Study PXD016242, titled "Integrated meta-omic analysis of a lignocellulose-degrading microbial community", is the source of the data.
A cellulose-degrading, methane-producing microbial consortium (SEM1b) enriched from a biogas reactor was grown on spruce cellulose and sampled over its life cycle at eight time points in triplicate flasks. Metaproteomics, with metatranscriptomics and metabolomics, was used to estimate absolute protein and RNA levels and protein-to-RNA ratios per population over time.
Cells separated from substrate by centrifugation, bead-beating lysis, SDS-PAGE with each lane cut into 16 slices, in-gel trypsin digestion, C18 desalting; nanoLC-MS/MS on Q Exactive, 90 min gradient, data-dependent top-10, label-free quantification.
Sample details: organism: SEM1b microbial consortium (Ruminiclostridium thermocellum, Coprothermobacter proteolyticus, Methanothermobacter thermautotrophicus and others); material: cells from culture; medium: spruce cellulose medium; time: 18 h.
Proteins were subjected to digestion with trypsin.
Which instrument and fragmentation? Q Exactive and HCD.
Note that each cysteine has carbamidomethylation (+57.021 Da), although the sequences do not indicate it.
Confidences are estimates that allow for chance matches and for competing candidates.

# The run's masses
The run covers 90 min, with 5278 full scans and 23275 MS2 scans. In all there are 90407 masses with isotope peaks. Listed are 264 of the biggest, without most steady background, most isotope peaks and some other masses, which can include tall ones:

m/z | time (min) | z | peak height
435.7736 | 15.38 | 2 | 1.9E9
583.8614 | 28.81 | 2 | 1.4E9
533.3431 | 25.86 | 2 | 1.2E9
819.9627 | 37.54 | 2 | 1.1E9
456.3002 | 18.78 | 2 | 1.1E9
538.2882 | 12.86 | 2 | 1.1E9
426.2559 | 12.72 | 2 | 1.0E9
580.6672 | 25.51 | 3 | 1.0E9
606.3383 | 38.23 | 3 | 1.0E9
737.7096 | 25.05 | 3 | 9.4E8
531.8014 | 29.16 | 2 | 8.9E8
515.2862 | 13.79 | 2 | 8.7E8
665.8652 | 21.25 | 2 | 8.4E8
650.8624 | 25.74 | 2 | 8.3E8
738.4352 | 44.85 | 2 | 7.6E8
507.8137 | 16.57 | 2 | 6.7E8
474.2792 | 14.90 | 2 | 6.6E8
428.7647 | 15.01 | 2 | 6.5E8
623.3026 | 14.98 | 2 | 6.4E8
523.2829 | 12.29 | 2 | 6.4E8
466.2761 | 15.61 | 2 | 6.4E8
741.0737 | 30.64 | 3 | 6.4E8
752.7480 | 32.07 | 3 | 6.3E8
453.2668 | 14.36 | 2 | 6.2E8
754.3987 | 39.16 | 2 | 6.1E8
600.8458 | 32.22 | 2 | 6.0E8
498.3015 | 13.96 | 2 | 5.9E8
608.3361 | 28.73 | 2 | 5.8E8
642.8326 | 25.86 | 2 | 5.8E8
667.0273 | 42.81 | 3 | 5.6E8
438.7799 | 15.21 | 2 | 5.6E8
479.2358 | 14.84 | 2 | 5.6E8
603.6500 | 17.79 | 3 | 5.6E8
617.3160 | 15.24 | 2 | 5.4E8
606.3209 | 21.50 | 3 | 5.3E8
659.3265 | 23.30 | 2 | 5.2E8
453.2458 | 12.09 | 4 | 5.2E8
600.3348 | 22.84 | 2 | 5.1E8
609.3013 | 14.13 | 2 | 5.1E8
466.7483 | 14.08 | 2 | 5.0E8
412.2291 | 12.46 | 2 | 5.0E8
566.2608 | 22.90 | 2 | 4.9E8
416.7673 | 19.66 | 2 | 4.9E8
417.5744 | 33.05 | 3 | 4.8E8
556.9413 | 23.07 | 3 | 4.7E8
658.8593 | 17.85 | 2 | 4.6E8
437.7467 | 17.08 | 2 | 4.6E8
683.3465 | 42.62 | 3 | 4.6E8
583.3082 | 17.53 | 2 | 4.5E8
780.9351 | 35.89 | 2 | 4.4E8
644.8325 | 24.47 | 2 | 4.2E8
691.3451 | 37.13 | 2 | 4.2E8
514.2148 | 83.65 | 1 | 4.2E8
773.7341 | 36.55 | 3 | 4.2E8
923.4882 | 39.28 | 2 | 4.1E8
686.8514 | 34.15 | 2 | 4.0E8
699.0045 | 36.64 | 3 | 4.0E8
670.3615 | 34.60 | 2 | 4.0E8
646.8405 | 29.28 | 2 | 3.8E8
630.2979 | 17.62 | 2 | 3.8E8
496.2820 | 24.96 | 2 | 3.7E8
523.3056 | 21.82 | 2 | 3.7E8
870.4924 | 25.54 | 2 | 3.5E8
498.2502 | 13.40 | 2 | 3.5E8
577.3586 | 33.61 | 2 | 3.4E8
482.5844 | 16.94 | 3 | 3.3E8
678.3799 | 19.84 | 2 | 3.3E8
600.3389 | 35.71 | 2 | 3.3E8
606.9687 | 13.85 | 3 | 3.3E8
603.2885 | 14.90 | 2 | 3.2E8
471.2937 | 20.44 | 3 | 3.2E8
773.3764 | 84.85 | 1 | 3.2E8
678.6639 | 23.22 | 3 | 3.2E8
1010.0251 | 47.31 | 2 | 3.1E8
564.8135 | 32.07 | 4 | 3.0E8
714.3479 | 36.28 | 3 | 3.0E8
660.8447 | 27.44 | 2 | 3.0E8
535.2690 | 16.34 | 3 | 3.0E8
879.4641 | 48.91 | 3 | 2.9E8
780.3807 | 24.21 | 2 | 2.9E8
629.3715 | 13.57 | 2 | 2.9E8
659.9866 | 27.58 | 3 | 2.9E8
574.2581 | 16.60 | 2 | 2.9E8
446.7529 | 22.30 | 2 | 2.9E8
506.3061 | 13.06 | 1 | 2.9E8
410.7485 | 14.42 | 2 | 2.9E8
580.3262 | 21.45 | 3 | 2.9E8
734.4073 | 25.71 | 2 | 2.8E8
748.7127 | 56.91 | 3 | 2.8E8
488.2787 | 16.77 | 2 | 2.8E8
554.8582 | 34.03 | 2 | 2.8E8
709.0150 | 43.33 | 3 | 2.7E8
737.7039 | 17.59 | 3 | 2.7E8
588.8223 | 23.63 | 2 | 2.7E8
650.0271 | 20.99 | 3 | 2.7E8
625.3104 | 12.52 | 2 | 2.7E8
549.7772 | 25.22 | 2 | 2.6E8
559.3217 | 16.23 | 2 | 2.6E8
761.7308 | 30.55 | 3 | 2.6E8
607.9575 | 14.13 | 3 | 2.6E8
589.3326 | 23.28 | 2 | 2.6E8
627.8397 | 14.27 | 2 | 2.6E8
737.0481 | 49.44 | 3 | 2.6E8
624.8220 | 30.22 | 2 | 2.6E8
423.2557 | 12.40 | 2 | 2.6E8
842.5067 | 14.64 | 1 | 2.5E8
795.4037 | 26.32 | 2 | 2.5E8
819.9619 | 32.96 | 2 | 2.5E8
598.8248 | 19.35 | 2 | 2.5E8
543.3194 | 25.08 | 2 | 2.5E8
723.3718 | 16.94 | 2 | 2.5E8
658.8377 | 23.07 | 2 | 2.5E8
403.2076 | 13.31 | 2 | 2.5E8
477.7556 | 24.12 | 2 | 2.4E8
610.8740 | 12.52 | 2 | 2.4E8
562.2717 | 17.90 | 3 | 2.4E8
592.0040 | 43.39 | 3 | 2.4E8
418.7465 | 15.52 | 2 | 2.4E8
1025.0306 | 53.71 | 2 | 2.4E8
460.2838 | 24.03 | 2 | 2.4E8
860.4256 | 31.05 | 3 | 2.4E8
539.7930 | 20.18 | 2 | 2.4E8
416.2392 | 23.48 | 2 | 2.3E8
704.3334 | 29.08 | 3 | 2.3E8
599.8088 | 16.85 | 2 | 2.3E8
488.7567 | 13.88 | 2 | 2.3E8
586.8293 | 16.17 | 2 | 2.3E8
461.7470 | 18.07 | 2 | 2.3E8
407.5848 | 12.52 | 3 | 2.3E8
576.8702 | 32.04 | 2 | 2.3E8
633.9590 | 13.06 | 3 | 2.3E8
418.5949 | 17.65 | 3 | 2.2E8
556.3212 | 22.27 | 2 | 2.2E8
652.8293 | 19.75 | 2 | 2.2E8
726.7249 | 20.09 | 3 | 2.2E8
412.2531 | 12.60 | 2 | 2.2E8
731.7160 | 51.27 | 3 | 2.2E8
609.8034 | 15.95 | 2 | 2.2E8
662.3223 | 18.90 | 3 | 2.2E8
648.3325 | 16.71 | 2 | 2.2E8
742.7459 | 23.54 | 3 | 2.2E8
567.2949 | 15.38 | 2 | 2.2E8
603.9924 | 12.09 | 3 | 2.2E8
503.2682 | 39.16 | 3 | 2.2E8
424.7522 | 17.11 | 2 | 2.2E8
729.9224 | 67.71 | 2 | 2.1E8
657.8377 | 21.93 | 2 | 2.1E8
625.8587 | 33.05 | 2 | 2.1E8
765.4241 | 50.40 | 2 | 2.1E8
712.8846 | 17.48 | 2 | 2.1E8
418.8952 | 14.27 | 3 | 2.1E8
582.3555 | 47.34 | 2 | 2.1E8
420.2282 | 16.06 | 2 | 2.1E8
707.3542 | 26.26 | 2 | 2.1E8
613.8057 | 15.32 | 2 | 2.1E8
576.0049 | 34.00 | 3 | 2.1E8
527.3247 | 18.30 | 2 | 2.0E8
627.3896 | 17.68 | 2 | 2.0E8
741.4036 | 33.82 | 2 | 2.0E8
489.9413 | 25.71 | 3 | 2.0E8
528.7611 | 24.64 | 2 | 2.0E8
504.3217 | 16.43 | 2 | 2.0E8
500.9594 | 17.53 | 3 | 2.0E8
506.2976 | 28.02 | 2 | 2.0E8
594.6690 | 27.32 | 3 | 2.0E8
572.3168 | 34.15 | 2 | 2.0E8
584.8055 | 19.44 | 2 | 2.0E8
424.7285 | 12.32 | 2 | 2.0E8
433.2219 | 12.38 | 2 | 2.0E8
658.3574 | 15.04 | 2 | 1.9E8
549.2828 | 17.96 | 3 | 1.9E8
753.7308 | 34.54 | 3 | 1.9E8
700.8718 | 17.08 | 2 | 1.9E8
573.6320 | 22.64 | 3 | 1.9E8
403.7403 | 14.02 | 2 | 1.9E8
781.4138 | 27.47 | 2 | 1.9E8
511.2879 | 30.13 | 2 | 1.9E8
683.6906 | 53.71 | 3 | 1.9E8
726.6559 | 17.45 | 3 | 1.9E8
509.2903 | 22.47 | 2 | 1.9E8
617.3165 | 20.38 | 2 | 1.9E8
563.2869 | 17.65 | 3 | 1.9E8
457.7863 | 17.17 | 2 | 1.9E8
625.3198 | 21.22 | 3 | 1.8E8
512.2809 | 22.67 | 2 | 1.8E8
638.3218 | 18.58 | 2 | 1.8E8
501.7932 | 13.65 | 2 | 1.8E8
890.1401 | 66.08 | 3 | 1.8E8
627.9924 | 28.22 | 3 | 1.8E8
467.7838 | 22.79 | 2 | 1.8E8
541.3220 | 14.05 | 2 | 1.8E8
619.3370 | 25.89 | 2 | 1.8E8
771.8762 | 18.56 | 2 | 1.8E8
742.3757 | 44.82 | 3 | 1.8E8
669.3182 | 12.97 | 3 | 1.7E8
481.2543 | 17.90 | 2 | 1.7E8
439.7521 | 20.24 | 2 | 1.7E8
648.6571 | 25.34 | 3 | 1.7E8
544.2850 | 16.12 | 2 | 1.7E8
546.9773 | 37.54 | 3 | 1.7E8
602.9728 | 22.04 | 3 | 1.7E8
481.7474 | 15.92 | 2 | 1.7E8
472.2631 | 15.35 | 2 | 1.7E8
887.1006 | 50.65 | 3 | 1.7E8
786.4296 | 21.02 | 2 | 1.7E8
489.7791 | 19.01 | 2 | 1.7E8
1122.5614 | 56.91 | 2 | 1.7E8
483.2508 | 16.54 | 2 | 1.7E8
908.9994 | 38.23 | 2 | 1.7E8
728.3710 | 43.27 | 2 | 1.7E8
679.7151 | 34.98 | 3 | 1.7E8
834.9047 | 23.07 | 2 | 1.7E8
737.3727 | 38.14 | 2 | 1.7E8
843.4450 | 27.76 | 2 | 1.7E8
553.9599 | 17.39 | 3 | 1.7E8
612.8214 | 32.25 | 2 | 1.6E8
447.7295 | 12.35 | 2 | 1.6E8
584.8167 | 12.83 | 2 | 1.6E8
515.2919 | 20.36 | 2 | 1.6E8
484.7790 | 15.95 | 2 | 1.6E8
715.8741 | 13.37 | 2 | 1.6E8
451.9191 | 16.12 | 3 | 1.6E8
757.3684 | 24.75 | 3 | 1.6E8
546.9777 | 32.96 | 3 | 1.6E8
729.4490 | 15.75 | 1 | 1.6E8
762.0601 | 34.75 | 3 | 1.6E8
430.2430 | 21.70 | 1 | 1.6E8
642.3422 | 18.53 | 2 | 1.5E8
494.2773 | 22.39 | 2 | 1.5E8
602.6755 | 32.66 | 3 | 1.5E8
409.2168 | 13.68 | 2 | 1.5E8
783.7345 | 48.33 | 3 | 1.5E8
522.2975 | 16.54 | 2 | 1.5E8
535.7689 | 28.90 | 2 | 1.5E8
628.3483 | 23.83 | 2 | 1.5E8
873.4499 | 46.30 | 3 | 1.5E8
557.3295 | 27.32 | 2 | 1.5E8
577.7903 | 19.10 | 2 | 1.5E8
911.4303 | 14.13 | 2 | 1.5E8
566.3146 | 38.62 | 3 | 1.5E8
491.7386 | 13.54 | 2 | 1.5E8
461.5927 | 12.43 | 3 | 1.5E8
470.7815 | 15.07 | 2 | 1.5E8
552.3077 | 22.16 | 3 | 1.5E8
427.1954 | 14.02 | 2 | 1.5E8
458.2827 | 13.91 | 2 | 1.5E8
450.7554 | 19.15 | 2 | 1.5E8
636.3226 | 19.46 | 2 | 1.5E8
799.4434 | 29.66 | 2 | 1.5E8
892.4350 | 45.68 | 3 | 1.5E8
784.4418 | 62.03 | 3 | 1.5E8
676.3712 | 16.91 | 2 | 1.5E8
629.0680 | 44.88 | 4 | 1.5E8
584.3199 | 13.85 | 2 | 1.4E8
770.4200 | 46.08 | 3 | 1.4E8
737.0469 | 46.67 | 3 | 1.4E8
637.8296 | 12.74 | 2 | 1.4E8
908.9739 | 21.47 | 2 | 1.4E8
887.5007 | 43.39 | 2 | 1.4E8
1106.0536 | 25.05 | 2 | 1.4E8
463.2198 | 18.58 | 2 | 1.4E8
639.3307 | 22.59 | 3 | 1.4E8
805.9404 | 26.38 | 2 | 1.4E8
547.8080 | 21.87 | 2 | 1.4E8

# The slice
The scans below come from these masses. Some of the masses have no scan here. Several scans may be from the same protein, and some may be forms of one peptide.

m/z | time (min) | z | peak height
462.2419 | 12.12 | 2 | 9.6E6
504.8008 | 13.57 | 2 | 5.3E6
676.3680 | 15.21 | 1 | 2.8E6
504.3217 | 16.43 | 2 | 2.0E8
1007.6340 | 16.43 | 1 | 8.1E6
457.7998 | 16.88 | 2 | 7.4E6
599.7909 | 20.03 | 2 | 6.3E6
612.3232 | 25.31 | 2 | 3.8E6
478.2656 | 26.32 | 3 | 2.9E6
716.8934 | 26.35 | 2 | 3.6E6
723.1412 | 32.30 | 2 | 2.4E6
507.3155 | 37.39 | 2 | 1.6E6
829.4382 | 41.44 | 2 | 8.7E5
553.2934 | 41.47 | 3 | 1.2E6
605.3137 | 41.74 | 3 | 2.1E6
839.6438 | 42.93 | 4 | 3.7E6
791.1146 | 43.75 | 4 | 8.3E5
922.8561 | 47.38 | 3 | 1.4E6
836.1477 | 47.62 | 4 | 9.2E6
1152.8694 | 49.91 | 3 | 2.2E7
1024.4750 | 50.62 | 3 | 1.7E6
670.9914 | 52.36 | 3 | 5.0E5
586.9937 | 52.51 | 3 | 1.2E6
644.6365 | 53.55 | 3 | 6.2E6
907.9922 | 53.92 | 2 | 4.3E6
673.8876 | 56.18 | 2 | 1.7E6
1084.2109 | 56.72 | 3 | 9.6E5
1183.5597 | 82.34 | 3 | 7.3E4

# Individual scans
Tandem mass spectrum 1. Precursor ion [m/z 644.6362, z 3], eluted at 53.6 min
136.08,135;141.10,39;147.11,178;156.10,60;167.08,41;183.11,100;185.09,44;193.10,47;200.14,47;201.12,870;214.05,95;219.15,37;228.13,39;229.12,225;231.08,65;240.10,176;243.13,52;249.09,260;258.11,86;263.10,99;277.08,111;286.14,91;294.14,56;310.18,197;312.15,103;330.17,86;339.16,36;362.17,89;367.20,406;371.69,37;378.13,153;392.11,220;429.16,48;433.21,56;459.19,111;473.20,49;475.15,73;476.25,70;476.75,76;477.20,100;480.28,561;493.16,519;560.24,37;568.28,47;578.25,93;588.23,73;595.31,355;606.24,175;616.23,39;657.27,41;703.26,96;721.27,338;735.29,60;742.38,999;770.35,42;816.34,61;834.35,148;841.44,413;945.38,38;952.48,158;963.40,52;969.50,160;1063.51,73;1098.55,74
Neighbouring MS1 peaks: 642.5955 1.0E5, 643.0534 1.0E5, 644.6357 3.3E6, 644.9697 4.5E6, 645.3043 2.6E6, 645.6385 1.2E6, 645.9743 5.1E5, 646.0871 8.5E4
Ions assigned: -
Suggested sequence: no reliable match

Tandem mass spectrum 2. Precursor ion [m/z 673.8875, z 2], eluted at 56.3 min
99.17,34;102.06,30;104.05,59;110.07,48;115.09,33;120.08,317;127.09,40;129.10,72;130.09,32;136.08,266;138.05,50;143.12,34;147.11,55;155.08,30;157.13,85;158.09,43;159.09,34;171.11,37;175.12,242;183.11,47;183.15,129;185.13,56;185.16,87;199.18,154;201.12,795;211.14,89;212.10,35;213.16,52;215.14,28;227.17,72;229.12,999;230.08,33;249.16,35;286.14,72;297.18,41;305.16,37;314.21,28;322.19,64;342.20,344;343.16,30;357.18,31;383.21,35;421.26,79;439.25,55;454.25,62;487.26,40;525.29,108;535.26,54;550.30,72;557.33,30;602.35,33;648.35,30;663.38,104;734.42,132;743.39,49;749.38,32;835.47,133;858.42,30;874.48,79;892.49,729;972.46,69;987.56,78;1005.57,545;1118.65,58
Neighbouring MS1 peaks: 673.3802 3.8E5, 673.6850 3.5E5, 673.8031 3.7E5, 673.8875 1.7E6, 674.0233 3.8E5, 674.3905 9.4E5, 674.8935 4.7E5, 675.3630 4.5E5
Ions assigned:
- 175.12: y1
- 322.19: y2
- 421.26: y3
- 550.30: y4
- 663.38: y5
- 734.42: y6
- 835.47: y7
- 892.49: y8
- 1005.57: y9
- 1118.65: y10
- 229.12: b2
- 342.20: b3
- 158.09: y1-NH3
- 305.16: y2-NH3
- 874.48: y8-H2O
- 987.56: y9-H2O
- 201.12: a2
- 314.21: a3
- 143.12: int(LG-CO)
- 171.11: int(LG)
- 199.18: int(LI-CO)
- 227.17: int(LI)
- 102.06: Imm-E
- 120.08: Imm-F
Suggested sequence: DLILGTALEVFR
Confidence: high, 99%
Likely also present: LAPLLDYFINDAFAAAHR (3+, m/z 673.35): b2 185.13, y3 383.21, y4 454.25, y5 525.29, y7 743.39, y8 858.42, y9 972.46

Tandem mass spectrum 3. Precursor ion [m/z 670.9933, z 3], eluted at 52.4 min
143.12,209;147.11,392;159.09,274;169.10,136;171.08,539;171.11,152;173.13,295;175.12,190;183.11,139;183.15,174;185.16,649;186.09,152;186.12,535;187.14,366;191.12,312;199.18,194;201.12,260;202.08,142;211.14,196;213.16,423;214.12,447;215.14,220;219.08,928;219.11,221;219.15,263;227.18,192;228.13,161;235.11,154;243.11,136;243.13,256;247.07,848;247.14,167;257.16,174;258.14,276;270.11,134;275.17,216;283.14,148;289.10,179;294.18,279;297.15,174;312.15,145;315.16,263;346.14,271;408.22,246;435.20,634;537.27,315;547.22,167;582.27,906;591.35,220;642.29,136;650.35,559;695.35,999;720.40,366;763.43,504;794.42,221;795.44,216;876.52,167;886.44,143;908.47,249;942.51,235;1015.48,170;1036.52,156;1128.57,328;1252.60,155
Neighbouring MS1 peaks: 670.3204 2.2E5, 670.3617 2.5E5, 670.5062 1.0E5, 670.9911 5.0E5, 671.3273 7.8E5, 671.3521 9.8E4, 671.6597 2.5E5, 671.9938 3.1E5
Ions assigned:
- 147.11: y1
- 275.17: y2
- 435.20: y3
- 582.27: y4
- 695.35: y5
- 794.42: y6
- 908.47: y7
- 1036.52: y9
- 1252.60: y11
- 247.07: b2
- 346.14: b3
- 547.22: b5
- 257.16: y2-H2O
- 258.14: y2-NH3
- 642.29: b6-H2O
- 219.08: a2
- 243.11: int(GAN)
- 297.15: int(NSI-H2O)
- 315.16: int(NSI)
Suggested sequence: DMVNSIVDTGANVLFCQK
Confidence: high, 99%

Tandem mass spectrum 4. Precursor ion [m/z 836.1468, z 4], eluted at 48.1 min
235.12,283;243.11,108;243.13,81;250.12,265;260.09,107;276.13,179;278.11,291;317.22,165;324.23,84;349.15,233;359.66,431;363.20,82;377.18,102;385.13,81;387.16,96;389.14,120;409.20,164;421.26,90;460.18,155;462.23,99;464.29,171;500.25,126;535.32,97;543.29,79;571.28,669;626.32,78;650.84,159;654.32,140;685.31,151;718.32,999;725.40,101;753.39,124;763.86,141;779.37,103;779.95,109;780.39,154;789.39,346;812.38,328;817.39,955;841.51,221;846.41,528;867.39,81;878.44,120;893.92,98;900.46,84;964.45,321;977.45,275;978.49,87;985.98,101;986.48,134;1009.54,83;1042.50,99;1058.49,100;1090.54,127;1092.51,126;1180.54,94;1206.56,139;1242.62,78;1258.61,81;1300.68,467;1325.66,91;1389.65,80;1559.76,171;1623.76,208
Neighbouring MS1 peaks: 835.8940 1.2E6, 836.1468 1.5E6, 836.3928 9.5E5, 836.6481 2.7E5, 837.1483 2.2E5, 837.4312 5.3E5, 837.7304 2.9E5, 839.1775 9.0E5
Ions assigned:
- 317.22: y3
- 464.29: y4
- 535.32: y5
- 1058.49: y9
- 1258.61: y11
- 1389.65: y12
- 763.86: y13++
- 1623.76: y14
- 812.38: y14++
- 893.92: y15++
- 985.98: y17++
- 387.16: b3
- 500.25: b4
- 571.28: b5
- 718.32: b6
- 359.66: b6++
- 817.39: b7
- 409.20: b7++
- 964.45: b8
- 1092.51: b9
- 1206.56: b10
- 685.31: b11++
- 977.45: y17-NH3++
- 654.32: b6-CH4SO
- 753.39: b7-CH4SO
- 900.46: b8-CH4SO
- 543.29: a5
- 789.39: a7
- 235.12: int(PH)
- 243.11: int(QN)
- 250.12: int(NY-CO)
- 276.13: int(FQ)
- 278.11: int(NY)
- 349.15: int(NYA)
- 462.23: int(NYAL)
- 986.48: y17++ isotope
Suggested sequence: DRDIAM[Oxidation]VFQNYALYPHMTVYDNMAFGLK via the M+2 peak
Confidence: high, 99%

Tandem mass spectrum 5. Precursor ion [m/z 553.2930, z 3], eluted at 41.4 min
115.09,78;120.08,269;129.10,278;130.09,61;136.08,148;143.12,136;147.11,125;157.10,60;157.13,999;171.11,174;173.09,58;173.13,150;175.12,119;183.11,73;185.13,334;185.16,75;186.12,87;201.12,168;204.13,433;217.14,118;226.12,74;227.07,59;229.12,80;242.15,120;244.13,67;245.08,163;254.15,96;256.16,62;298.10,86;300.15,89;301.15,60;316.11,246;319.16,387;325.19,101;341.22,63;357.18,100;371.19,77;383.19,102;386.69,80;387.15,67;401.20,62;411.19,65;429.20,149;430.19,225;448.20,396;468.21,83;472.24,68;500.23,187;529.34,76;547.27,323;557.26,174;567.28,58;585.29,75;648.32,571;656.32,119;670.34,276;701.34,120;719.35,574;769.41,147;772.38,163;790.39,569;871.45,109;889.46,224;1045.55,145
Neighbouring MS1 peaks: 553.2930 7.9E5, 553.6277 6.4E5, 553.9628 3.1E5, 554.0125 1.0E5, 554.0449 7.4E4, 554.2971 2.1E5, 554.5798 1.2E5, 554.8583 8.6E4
Ions assigned:
- 147.11: y1
- 204.13: y2
- 319.16: y3
- 448.20: y4
- 547.27: y5
- 648.32: y6
- 719.35: y7
- 790.39: y8
- 889.46: y9
- 1045.55: y11
- 185.13: b2
- 429.20: b4
- 500.23: b5
- 670.34: b7
- 769.41: b8
- 129.10: y1-H2O
- 130.09: y1-NH3
- 186.12: y2-H2O
- 301.15: y3-H2O
- 430.19: y4-H2O
- 701.34: y7-H2O
- 772.38: y8-H2O
- 386.69: y8-H2O++
- 871.45: y9-H2O
- 411.19: b4-H2O
- 157.13: a2
- 401.20: a4
- 472.24: a5
- 143.12: int(IG-CO)
- 157.10: int(GV)
- 171.11: int(IG)
- 173.09: int(AT)
- 173.13: int(TV-CO)
- 183.11: int(TV-H2O)
- 201.12: int(TV)
- 226.12: int(AAT-H2O)
- 227.07: int(ED-H2O)
- 229.12: int(VE)
- 242.15: int(AIG)
- 244.13: int(AAT)
- 245.08: int(ED)
- 256.16: int(GVV)
- 298.10: int(EDA-H2O)
- 300.15: int(DAI)
- 316.11: int(EDA)
- 341.22: int(AIGV)
- 357.18: int(DAIG)
Suggested sequence: AIEDAIGVVAATVEDGK
Confidence: high, 99%

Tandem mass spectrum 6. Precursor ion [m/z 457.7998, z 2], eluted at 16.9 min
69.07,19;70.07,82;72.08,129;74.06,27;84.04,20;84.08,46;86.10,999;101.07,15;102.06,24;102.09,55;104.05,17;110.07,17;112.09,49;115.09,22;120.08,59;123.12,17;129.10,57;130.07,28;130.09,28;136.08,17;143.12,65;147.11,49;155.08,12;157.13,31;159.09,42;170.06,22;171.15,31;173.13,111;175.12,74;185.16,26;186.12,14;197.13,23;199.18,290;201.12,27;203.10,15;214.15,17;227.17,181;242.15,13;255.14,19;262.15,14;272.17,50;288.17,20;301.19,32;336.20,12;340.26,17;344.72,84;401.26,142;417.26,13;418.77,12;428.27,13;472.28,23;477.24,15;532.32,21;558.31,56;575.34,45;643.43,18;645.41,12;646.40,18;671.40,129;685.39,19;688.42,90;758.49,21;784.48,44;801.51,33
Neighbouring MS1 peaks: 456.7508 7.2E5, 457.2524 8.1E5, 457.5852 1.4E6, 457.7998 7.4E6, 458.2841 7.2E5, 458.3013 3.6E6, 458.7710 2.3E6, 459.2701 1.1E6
Ions assigned:
- 175.12: y1
- 272.17: y2
- 428.27: y3
- 575.34: y4
- 288.17: y4++
- 688.42: y5
- 344.72: y5++
- 801.51: y6
- 401.26: y6++
- 227.17: b2
- 340.26: b3
- 643.43: b5
- 255.14: y2-NH3
- 558.31: y4-NH3
- 671.40: y5-NH3
- 336.20: y5-NH3++
- 784.48: y6-NH3
- 199.18: a2
- 417.26: int(LFR)
- 70.07: Imm-P
- 86.10: Imm-L/I
- 112.09: Imm-R-NH3
- 120.08: Imm-F
Suggested sequence: ILLFRPR
Confidence: high, 99%

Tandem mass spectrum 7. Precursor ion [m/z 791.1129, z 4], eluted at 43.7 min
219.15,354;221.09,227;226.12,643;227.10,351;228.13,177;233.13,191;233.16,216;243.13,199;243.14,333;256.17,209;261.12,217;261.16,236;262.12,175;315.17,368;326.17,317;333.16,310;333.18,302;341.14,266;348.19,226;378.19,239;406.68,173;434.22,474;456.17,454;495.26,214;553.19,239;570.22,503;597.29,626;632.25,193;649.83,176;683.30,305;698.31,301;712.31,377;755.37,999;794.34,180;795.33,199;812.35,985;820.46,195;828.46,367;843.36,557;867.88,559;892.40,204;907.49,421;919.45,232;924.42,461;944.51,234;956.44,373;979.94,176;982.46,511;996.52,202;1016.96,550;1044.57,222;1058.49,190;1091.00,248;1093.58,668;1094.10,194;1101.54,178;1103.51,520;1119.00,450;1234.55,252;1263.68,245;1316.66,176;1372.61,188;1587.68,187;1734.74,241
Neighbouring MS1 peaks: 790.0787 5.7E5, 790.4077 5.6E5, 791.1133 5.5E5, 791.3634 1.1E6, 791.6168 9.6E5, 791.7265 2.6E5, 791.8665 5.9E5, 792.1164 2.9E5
Ions assigned:
- 333.18: y3
- 434.22: y4
- 597.29: y5
- 712.31: y6
- 843.36: y7
- 956.44: y8
- 1103.51: y9
- 1234.55: y10
- 1587.68: y13
- 794.34: y13++
- 1734.74: y14
- 867.88: y14++
- 924.42: y15++
- 1016.96: y17++
- 1119.00: y19++
- 243.14: b2
- 698.31: b6
- 812.35: b7
- 406.68: b7++
- 982.46: b9
- 315.17: y3-H2O
- 979.94: y16-NH3++
- 226.12: b2-NH3
- 341.14: b6-NH3++
- 795.33: b7-NH3
- 228.13: int(NL)
- 233.16: int(IF-CO)
- 261.16: int(IF)
- 262.12: int(GFG)
- 333.16: int(FGQ)
- 456.17: int(PDQD)
- 570.22: int(PDQDN)
- 683.30: int(PDQDNL)
Suggested sequence: NKPDQDNLGFGQIFTDHMFIMDYTEGK
Confidence: high, 99%

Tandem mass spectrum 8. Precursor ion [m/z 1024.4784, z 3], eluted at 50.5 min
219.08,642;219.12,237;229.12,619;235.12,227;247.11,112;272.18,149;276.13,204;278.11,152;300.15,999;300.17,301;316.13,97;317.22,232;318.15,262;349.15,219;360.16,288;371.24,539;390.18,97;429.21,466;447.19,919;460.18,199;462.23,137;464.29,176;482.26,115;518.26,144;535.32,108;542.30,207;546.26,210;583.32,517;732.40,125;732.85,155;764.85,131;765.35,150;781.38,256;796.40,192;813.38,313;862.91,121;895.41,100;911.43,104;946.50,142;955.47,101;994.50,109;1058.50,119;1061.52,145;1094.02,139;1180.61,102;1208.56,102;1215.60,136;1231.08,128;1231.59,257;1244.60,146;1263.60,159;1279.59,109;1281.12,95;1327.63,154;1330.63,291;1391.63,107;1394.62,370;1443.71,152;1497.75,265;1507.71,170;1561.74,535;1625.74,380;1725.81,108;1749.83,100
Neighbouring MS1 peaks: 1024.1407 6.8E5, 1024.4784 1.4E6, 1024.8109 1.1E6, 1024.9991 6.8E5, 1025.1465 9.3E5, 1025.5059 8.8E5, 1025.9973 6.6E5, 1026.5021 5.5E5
Ions assigned:
- 317.22: y3
- 464.29: y4
- 535.32: y5
- 1058.50: y9
- 229.12: b2
- 300.15: b3
- 447.19: b4
- 546.26: b5
- 482.26: b5-CH4SO
- 518.26: a5
- 276.13: int(AFG)
- 318.15: int(AM[Oxidation]V)
Suggested sequence: DIAM[Oxidation]VFQN[Deamidated]YALYPHMTVYDNMAFGLK via the M+2 peak
Confidence: low, 60%
Other candidates: DIAM[Oxidation]VFQ[Deamidated]NYALYPHMTVYDNMAFGLK via the M+2 peak, very low, 15%; DIAM[Oxidation]VFQNYALYPHMTVYDNMAFGLK via the M+3 peak, very low, 10%
Deamidation and a 13C precursor both add about 1 Da.

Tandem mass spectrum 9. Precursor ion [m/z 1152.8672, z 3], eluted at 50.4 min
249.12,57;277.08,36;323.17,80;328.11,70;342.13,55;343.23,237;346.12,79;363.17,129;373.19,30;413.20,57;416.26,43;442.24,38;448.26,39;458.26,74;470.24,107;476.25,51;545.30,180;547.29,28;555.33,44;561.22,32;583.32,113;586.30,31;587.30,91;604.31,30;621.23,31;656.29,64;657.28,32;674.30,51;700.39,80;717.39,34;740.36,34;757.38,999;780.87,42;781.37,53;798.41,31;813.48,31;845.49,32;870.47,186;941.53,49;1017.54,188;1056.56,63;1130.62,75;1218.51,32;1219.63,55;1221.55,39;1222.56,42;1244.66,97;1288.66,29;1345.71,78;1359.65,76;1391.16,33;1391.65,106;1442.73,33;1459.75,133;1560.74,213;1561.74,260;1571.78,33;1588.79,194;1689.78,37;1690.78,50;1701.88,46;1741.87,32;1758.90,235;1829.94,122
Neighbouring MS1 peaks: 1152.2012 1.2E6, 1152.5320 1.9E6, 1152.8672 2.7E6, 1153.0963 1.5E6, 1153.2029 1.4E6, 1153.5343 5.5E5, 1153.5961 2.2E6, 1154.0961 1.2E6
Ions assigned: -
Suggested sequence: no reliable match

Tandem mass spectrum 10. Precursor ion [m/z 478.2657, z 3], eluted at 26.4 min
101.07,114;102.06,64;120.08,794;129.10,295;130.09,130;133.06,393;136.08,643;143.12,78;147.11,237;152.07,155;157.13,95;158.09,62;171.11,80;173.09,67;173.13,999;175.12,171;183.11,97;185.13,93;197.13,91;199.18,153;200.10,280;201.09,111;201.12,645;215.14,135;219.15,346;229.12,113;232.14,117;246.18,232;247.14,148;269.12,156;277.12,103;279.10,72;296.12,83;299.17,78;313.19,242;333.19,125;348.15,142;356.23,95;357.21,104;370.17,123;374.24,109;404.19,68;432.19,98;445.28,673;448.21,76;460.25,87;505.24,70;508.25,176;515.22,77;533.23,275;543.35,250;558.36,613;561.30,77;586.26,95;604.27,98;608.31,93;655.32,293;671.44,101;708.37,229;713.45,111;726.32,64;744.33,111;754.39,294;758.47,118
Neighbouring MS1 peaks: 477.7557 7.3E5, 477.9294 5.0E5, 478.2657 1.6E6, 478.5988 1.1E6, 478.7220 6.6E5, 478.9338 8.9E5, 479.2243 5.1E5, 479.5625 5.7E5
Ions assigned:
- 147.11: y1
- 246.18: y2
- 374.24: y3
- 445.28: y4
- 558.36: y5
- 671.44: y6
- 758.47: y7
- 370.17: b4
- 533.23: b5
- 604.27: b6
- 129.10: y1-H2O
- 130.09: y1-NH3
- 356.23: y3-H2O
- 357.21: y3-NH3
- 515.22: b5-H2O
- 586.26: b6-H2O
- 744.33: b8-H2O
- 171.11: a2
- 505.24: a5
- 269.12: int(PGN)
- 299.17: int(AQV)
- 313.19: int(IAQ)
- 432.19: int(PGNY)
- 101.07: Imm-Q
- 136.08: Imm-Y
Suggested sequence: TPGNYAASLIAQVK
Confidence: high, 99%

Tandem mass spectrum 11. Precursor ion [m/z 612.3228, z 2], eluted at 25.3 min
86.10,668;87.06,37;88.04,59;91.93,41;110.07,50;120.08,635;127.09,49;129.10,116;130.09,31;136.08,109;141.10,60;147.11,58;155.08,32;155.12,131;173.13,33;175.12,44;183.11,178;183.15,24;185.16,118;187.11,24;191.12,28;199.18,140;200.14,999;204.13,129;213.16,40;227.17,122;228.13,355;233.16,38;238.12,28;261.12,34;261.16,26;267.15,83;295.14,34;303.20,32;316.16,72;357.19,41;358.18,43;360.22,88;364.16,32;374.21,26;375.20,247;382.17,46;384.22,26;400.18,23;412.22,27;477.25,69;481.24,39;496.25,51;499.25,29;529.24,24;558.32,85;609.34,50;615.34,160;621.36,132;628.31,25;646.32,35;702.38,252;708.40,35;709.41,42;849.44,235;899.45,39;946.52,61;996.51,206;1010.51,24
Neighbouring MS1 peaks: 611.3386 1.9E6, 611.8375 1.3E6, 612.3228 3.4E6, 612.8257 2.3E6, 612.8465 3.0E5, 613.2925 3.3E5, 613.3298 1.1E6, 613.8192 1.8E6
Ions assigned:
- 147.11: y1
- 204.13: y2
- 303.20: y3
- 360.22: y4
- 558.32: y6
- 615.34: y7
- 702.38: y8
- 849.44: y9
- 996.51: y10
- 228.13: b2
- 375.20: b3
- 129.10: y1-H2O
- 130.09: y1-NH3
- 187.11: y2-NH3
- 357.19: b3-H2O
- 358.18: b3-NH3
- 87.06: a1
- 200.14: a2
- 127.09: int(GP-CO)
- 155.08: int(GP)
- 233.16: int(LF-CO)
- 261.16: int(LF)
- 267.15: int(FF-CO)
- 295.14: int(FF)
- 364.16: int(FFS-H2O)
- 382.17: int(FFS)
- 412.22: int(PTGVG)
- 86.10: Imm-L/I
- 120.08: Imm-F
Suggested sequence: NLFFSGPTGVGK
Confidence: high, 99%

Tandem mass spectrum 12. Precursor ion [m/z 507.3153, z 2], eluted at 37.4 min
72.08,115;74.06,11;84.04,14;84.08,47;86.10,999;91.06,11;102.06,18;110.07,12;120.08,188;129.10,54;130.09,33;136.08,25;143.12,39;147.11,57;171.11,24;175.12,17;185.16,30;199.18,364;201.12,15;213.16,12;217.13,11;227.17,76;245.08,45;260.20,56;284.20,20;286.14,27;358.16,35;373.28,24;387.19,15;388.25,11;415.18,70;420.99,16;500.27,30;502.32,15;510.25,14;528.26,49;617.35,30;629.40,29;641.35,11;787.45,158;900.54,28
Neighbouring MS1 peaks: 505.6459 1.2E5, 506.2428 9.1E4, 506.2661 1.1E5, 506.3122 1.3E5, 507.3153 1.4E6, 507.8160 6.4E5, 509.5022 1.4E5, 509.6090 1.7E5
Ions assigned:
- 147.11: y1
- 260.20: y2
- 373.28: y3
- 617.35: y5
- 787.45: y7
- 900.54: y8
- 227.17: b2
- 284.20: b3
- 641.35: b6
- 129.10: y1-H2O
- 130.09: y1-NH3
- 199.18: a2
- 143.12: int(LG-CO)
- 171.11: int(LG)
- 245.08: int(ED)
- 358.16: int(LED)
- 415.18: int(GLED)
- 84.04: Imm-E-H2O
- 84.08: Imm-K-NH3
- 86.10: Imm-L/I
- 102.06: Imm-E
Suggested sequence: ILGLEDLLK
Confidence: high, 98%

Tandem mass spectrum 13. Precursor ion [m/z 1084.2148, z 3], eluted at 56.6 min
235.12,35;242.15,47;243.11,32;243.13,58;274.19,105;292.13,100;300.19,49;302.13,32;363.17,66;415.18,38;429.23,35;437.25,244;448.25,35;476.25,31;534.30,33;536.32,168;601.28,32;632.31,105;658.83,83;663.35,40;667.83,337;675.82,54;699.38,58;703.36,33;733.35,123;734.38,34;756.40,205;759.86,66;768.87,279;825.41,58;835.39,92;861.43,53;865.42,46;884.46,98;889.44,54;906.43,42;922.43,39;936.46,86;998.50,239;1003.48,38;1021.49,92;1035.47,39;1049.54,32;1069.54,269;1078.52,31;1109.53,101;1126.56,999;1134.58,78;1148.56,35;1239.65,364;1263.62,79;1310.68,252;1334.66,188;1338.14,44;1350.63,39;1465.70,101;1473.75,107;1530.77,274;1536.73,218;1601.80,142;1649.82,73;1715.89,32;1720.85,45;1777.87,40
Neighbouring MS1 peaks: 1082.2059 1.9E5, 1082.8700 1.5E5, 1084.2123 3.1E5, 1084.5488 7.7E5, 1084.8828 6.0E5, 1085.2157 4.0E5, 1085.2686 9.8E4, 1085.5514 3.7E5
Ions assigned:
- 274.19: y2
- 437.25: y3
- 536.32: y4
- 699.38: y5
- 756.40: y6
- 884.46: y7
- 998.50: y8
- 1069.54: y9
- 1126.56: y10
- 1239.65: y11
- 1310.68: y12
- 1473.75: y13
- 1530.77: y14
- 1601.80: y15
- 300.19: b3
- 429.23: b4
- 601.28: b6
- 835.39: b8
- 922.43: b9
- 1021.49: b10
- 1134.58: b11
- 1263.62: b12
- 632.31: b12++
- 1334.66: b13
- 667.83: b13++
- 1465.70: b14
- 733.35: b14++
- 1536.73: b15
- 768.87: b15++
- 1649.82: b16
- 825.41: b16++
- 1720.85: b17
- 1777.87: b18
- 889.44: b18++
- 1109.53: y10-NH3
- 1003.48: b10-H2O
- 658.83: b13-H2O++
- 759.86: b15-H2O++
- 235.12: int(PH)
- 242.15: int(IAG)
- 243.11: int(NQ)
- 243.13: int(LE)
- 292.13: int(AGY)
- 363.17: int(AGYA)
- 415.18: int(LEGD)
- 534.30: int(PHSVI)
- 663.35: int(PHSVIE)
Suggested sequence: SVLEGDPHSVIEAMAIAGYAIGANQGYVYVR
Confidence: high, 99%

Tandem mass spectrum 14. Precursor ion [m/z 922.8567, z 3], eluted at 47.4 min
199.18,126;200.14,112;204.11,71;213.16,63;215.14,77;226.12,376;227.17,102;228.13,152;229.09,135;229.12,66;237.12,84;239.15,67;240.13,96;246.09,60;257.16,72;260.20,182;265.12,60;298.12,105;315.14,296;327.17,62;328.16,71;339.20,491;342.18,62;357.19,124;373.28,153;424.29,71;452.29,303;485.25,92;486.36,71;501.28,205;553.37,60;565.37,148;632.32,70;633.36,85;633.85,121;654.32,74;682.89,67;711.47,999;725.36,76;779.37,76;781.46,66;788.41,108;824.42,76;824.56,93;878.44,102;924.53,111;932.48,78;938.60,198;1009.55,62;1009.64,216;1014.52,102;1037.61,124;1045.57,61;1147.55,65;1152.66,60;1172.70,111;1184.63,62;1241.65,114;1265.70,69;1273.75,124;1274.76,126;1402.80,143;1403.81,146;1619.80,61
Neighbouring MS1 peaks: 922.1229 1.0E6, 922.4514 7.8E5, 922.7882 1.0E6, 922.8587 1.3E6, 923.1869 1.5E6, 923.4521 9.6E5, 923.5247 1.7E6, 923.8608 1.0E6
Ions assigned:
- 260.20: y2
- 373.28: y3
- 486.36: y4
- 711.47: y6
- 824.56: y7
- 938.60: y8
- 1009.64: y9
- 1172.70: y10
- 1273.75: y11
- 1402.80: y12
- 357.19: b3
- 485.25: b4
- 924.53: b8
- 1037.61: b9
- 1265.70: b11
- 633.36: b11++
- 682.89: b12++
- 328.16: int(NNV)
- 339.20: int(IPQ)
- 342.18: int(LNN)
- 452.29: int(IPQI)
- 565.37: int(PQIIL)
- 1274.76: y11 isotope
- 1403.81: y12 isotope
Suggested sequence: GLWQKPTLLNNVETYANIPQIILK
Confidence: high, 99%

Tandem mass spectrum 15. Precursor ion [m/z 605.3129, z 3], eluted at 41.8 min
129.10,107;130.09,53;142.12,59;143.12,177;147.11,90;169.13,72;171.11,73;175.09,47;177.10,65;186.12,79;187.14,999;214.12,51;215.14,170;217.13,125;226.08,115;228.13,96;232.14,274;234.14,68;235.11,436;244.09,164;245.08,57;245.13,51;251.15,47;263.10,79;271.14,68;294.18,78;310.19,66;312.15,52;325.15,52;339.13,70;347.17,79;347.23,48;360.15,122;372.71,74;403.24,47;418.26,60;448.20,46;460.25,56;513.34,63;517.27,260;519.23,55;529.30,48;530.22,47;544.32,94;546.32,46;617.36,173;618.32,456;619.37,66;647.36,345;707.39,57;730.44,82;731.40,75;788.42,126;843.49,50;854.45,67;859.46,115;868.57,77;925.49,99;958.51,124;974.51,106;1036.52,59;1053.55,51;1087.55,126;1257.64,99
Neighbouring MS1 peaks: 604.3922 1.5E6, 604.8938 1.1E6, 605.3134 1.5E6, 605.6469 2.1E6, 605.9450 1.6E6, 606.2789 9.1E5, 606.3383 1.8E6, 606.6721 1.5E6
Ions assigned:
- 147.11: y1
- 294.18: y2
- 544.32: y4
- 707.39: y5
- 854.45: y6
- 925.49: y7
- 1053.55: y8
- 1257.64: y10
- 215.14: b2
- 129.10: y1-H2O
- 130.09: y1-NH3
- 1036.52: y8-NH3
- 187.14: a2
- 271.14: int(NVG)
- 448.20: int(FYH)
- 519.23: int(AFYH)
Suggested sequence: TIENVGFQAFYHLFK
Confidence: high, 99%

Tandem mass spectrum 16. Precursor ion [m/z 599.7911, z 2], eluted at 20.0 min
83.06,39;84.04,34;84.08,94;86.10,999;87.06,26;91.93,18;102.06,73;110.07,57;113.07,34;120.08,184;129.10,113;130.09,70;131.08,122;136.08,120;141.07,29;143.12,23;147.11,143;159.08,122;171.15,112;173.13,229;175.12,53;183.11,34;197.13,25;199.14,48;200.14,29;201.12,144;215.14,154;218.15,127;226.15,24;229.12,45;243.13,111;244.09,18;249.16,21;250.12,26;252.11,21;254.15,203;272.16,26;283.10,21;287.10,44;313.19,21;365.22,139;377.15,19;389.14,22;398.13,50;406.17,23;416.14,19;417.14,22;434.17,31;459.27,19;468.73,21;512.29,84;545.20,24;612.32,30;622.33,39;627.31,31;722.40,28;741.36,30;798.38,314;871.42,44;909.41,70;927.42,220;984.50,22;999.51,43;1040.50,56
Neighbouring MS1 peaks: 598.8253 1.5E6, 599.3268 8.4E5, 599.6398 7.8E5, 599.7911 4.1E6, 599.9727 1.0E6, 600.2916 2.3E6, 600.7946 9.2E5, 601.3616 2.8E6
Ions assigned:
- 147.11: y1
- 218.15: y2
- 365.22: y3
- 512.29: y4
- 627.31: y5
- 741.36: y6
- 798.38: y7
- 927.42: y8
- 1040.50: y9
- 159.08: b2
- 272.16: b3
- 129.10: y1-H2O
- 130.09: y1-NH3
- 200.14: y2-H2O
- 201.12: y2-NH3
- 909.41: y8-H2O
- 141.07: b2-H2O
- 254.15: b3-H2O
- 131.08: a2
- 215.14: int(LE-CO)
- 243.13: int(LE)
- 287.10: int(GND)
- 377.15: int(NDF)
- 416.14: int(EGND)
- 434.17: int(GNDF)
- 84.04: Imm-E-H2O
- 84.08: Imm-K-NH3
- 86.10: Imm-L/I
- 87.06: Imm-N
- 102.06: Imm-E
- 120.08: Imm-F
Suggested sequence: ASLEGNDFFAK
Confidence: high, 99%

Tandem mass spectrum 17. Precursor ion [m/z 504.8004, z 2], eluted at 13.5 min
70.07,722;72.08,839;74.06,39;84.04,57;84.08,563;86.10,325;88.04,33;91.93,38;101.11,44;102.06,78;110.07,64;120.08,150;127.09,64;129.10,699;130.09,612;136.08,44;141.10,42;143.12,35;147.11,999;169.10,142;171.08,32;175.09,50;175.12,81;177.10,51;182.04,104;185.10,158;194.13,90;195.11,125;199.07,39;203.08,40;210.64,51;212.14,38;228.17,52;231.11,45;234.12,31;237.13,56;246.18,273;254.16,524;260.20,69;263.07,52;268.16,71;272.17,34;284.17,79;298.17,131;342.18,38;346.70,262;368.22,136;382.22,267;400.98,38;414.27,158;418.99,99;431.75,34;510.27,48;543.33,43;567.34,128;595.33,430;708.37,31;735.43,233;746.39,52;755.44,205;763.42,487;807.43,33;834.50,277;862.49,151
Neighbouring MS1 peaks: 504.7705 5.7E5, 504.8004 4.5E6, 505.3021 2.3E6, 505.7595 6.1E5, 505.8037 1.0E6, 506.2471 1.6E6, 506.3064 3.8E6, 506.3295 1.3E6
Ions assigned:
- 147.11: y1
- 246.18: y2
- 414.27: y4
- 755.44: y7
- 254.16: b2
- 595.33: b5
- 298.17: b5++
- 346.70: b6++
- 763.42: b7
- 382.22: b7++
- 862.49: b8
- 431.75: b8++
- 129.10: y1-H2O
- 130.09: y1-NH3
- 228.17: y2-H2O
- 237.13: b2-NH3
- 746.39: b7-NH3
- 567.34: a5
- 735.43: a7
- 834.50: a8
- 141.10: int(PA-CO)
- 169.10: int(PA)
- 195.11: int(PP)
- 268.16: int(PAV)
- 342.18: int(PPF)
- 510.27: int(PPFPA)
- 70.07: Imm-P
- 72.08: Imm-V
- 84.08: Imm-K-NH3
- 101.11: Imm-K
- 120.08: Imm-F
Suggested sequence: PRPPFPAVK
Confidence: fairly high, 95%

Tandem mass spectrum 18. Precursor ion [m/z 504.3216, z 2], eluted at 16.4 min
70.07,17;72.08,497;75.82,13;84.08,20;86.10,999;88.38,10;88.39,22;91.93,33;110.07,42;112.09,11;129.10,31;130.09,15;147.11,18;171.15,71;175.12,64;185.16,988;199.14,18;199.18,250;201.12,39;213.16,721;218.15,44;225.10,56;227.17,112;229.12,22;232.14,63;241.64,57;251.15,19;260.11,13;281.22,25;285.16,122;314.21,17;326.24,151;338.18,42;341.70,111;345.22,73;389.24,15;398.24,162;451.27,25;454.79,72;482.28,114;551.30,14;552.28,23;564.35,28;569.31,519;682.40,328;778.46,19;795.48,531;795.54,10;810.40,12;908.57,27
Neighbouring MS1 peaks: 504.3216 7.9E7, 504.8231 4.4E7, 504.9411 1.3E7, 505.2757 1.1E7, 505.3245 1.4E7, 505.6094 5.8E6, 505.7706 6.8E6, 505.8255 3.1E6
Ions assigned:
- 175.12: y1
- 232.14: y2
- 345.22: y3
- 482.28: y4
- 241.64: y4++
- 569.31: y5
- 285.16: y5++
- 682.40: y6
- 341.70: y6++
- 795.48: y7
- 398.24: y7++
- 908.57: y8
- 454.79: y8++
- 213.16: b2
- 326.24: b3
- 551.30: y5-H2O
- 552.28: y5-NH3
- 778.46: y7-NH3
- 389.24: y7-H2O++
- 185.16: a2
- 199.18: int(IL-CO)
- 201.12: int(IS)
- 225.10: int(SH)
- 227.17: int(IL)
- 251.15: int(HL)
- 314.21: int(LIS)
- 338.18: int(ISH)
- 451.27: int(LISH)
- 72.08: Imm-V
- 86.10: Imm-L/I
- 110.07: Imm-H
- 112.09: Imm-R-NH3
Suggested sequence: VILISHLGR
Confidence: fairly high, 90%

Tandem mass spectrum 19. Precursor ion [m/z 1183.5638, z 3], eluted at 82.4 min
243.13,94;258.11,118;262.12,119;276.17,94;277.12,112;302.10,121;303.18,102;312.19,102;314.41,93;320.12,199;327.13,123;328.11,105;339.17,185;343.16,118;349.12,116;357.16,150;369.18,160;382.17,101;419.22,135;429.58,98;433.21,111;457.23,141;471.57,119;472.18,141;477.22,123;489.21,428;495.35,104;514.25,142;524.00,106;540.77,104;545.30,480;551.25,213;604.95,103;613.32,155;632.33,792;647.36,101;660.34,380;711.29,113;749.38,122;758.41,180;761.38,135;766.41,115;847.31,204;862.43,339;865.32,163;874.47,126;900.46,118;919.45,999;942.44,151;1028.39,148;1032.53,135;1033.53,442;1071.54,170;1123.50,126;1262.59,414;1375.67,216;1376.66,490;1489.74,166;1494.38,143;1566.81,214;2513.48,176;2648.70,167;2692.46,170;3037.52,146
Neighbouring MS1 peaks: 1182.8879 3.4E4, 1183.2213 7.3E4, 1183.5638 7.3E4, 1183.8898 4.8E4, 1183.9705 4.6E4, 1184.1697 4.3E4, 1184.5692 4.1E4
Ions assigned:
- 276.17: y2
- 545.30: y5
- 632.33: y6
- 761.38: y7
- 862.43: y8
- 919.45: y9
- 1032.53: y10
- 1262.59: y12
- 1375.67: y13
- 302.10: b3
- 865.32: b8
- 1028.39: b9
- 847.31: b8-H2O
- 343.16: int(NVE)
- 457.23: int(IIDD)
- 1033.53: y10 isotope
- 1376.66: y13 isotope
Suggested sequence: DGEFEDTAYSDIFNVELLIIDDLGTESPTATR via the M+2 peak
Confidence: fairly high, 85%

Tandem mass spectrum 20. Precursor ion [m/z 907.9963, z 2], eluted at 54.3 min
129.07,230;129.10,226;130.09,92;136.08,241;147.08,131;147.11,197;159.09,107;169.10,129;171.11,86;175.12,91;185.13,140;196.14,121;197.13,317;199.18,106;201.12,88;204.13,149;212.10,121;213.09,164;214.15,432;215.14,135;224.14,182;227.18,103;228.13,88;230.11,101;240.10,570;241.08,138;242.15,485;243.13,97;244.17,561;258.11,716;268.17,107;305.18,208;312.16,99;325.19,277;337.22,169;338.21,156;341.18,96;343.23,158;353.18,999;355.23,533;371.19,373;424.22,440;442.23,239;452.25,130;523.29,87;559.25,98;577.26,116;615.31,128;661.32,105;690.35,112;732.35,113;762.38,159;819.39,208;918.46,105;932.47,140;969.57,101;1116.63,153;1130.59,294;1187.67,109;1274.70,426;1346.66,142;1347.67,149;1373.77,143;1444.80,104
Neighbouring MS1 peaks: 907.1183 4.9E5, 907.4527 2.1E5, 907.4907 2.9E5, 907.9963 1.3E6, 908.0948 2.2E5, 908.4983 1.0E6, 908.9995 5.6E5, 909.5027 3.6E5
Ions assigned:
- 147.11: y1
- 244.17: y2
- 343.23: y3
- 969.57: y9
- 1116.63: y10
- 1187.67: y11
- 1274.70: y12
- 1373.77: y13
- 1444.80: y14
- 258.11: b2
- 371.19: b3
- 442.23: b4
- 129.10: y1-H2O
- 130.09: y1-NH3
- 240.10: b2-H2O
- 241.08: b2-NH3
- 353.18: b3-H2O
- 424.22: b4-H2O
- 523.29: b5-H2O
- 230.11: a2
- 171.11: int(AV)
- 185.13: int(LA)
- 197.13: int(VP)
- 214.15: int(QL-CO)
- 215.14: int(LE-CO)
- 242.15: int(QL)
- 243.13: int(LE)
Suggested sequence: EQLAVSAFAEALEIVPK
Confidence: high, 99%

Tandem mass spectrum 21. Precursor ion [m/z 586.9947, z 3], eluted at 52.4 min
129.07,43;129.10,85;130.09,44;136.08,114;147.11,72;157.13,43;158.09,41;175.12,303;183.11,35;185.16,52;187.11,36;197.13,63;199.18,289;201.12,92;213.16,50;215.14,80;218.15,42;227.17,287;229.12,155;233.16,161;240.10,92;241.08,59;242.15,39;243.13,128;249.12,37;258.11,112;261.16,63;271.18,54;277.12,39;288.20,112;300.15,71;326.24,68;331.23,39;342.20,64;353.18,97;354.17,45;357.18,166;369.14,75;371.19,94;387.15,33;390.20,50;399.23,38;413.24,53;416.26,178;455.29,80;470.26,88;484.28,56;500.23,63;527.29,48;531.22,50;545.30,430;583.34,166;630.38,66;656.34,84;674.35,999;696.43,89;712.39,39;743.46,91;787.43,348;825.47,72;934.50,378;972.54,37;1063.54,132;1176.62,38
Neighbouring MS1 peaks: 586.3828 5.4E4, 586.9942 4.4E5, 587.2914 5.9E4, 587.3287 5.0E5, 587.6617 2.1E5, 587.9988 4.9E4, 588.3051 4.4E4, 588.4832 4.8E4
Ions assigned:
- 175.12: y1
- 288.20: y2
- 1063.54: y8
- 1176.62: y9
- 227.17: b2
- 342.20: b3
- 470.26: b4
- 583.34: b5
- 696.43: b6
- 825.47: b7
- 158.09: y1-NH3
- 271.18: y2-NH3
- 199.18: a2
- 357.18: int(IDQ)
- 390.20: int(EFL)
- 484.28: int(QLLE)
Suggested sequence: IIDQLLEKNQEFLR
Confidence: high, 99%

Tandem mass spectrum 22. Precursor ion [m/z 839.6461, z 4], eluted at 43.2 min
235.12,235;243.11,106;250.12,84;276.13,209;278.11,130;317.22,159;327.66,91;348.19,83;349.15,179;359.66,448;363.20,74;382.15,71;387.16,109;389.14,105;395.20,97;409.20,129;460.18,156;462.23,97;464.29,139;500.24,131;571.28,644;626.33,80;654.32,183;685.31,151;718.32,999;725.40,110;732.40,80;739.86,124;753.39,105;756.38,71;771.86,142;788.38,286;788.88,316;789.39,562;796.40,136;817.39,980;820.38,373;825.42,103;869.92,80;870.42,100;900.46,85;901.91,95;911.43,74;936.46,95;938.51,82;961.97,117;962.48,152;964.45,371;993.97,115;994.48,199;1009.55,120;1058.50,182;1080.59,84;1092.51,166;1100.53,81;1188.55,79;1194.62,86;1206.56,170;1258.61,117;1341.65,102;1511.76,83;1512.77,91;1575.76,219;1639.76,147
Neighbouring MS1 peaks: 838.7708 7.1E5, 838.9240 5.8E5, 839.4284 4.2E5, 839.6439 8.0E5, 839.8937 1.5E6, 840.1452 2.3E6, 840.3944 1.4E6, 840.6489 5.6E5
Ions assigned:
- 317.22: y3
- 464.29: y4
- 1058.50: y9
- 1258.61: y11
- 771.86: y13++
- 1639.76: y14
- 820.38: y14++
- 901.91: y15++
- 993.97: y17++
- 387.16: b3
- 500.24: b4
- 571.28: b5
- 718.32: b6
- 359.66: b6++
- 817.39: b7
- 409.20: b7++
- 964.45: b8
- 1092.51: b9
- 1206.56: b10
- 685.31: b11++
- 1341.65: y12-CH4SO
- 739.86: y13-CH4SO++
- 1575.76: y14-CH4SO
- 788.38: y14-CH4SO++
- 869.92: y15-CH4SO++
- 961.97: y17-CH4SO++
- 654.32: b6-CH4SO
- 753.39: b7-CH4SO
- 900.46: b8-CH4SO
- 1188.55: b10-H2O
- 789.39: a7
- 936.46: a8
- 235.12: int(PH)
- 243.11: int(QN)
- 250.12: int(NY-CO)
- 276.13: int(FQ)
- 278.11: int(NY)
- 348.19: int(YAL)
- 349.15: int(NYA)
- 382.15: int(PHM[Oxidation])
- 462.23: int(NYAL)
- 788.88: y14-CH4SO++ isotope
- 870.42: y15-CH4SO++ isotope
- 962.48: y17-CH4SO++ isotope
- 994.48: y17++ isotope
Suggested sequence: DRDIAM[Oxidation]VFQNYALYPHM[Oxidation]TVYDNMAFGLK
Confidence: low, 50%
Other candidates: DRDIAM[Oxidation]VFQNYALYPHMTVYDNM[Oxidation]AFGLK, low, 50%
The site of the modification is ambiguous.

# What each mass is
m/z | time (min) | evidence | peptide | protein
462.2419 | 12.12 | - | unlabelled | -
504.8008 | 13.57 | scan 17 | PRPPFPAVK | NADH dehydrogenase (Quinone) (A3DCA0)
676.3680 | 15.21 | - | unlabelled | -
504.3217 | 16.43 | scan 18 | VILISHLGR | -
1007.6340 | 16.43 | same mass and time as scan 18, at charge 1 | VILISHLGR | -
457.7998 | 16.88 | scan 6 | ILLFRPR | Branched-chain-amino-acid aminotransferase (A3DDR1)
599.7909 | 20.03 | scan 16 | ASLEGNDFFAK | NADH dehydrogenase (Quinone) (A3DCA0)
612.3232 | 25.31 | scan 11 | NLFFSGPTGVGK | AAA ATPase (A3DI41)
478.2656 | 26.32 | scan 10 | TPGNYAASLIAQVK | Branched-chain-amino-acid aminotransferase (A3DDR1)
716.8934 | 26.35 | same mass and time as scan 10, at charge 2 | TPGNYAASLIAQVK | Branched-chain-amino-acid aminotransferase (A3DDR1)
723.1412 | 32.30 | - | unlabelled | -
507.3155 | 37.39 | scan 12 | ILGLEDLLK | Carbohydrate ABC transporter ATP-binding protein, CUT1 family (A0A1H3E164)
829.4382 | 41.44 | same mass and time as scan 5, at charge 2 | AIEDAIGVVAATVEDGK | thsB
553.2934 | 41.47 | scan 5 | AIEDAIGVVAATVEDGK | thsB
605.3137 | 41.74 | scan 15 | TIENVGFQAFYHLFK | TetR family transcriptional regulator (B5Y606)
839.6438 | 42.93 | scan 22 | DRDIAM[Oxidation]VFQNYALYPHM[Oxidation]TVYDNMAFGLK (site uncertain) | Carbohydrate ABC transporter ATP-binding protein, CUT1 family (A0A1H3E164)
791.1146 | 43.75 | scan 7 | NKPDQDNLGFGQIFTDHMFIMDYTEGK | Branched-chain-amino-acid aminotransferase (A3DDR1)
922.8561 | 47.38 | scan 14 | GLWQKPTLLNNVETYANIPQIILK | NADH dehydrogenase (Quinone) (A3DCA0)
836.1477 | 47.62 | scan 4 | DRDIAM[Oxidation]VFQNYALYPHMTVYDNMAFGLK via the M+2 peak | Carbohydrate ABC transporter ATP-binding protein, CUT1 family (A0A1H3E164)
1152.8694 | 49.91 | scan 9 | unlabelled | -
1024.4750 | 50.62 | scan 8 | DIAM[Oxidation]VFQN[Deamidated]YALYPHMTVYDNMAFGLK via the M+2 peak (uncertain) | Carbohydrate ABC transporter ATP-binding protein, CUT1 family (A0A1H3E164)
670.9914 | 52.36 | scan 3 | DMVNSIVDTGANVLFCQK | thsB
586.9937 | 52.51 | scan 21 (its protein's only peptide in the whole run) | IIDQLLEKNQEFLR | Carbonic anhydrase (A0A7J4MTK7) (rests on one peptide)
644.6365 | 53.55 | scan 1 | unlabelled | -
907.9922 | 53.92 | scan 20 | EQLAVSAFAEALEIVPK | thsB
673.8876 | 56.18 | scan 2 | DLILGTALEVFR | TetR family transcriptional regulator (B5Y606)
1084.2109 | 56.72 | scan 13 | SVLEGDPHSVIEAMAIAGYAIGANQGYVYVR | NADH dehydrogenase (Quinone) (A3DCA0)
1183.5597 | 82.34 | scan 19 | DGEFEDTAYSDIFNVELLIIDDLGTESPTATR via the M+2 peak | AAA ATPase (A3DI41)

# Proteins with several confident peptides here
- Scans 2 and 15: 2 peptides of TetR family transcriptional regulator (COPRO5265_1384, B5Y606, Coprothermobacter proteolyticus). These scans cover residues 9-20 and 286-300 of its 407 residues.
- Scans 3, 5 and 20: 3 peptides of Thermosome subunit beta (thsB, O26885, Methanothermobacter thermautotrophicus). These scans cover residues 271-288, 383-399 and 426-442 of its 538 residues.
- Scans 4, 8, 12 and 22: 3 peptides of Carbohydrate ABC transporter ATP-binding protein, CUT1 family (SAMN05660923_02794, A0A1H3E164, Tepidimicrobium xylanilyticum). These scans cover residues 75-102 and 121-129 of its 368 residues.
- Scans 6, 7 and 10: 3 peptides of Branched-chain-amino-acid aminotransferase (Cthe_0856, A3DDR1, Acetivibrio thermocellus). These scans cover residues 15-41, 83-89 and 197-210 of its 356 residues.
- Scans 11 and 19: 2 peptides of AAA ATPase (Cthe_2418, A3DI41, Acetivibrio thermocellus). These scans cover residues 192-203 and 243-274 of its 347 residues.
- Scans 13, 14, 16 and 17: 4 peptides of NADH dehydrogenase (Quinone) (Cthe_0341, A3DCA0, Acetivibrio thermocellus). These scans cover residues 103-113, 206-236 and 302-334 of its 597 residues.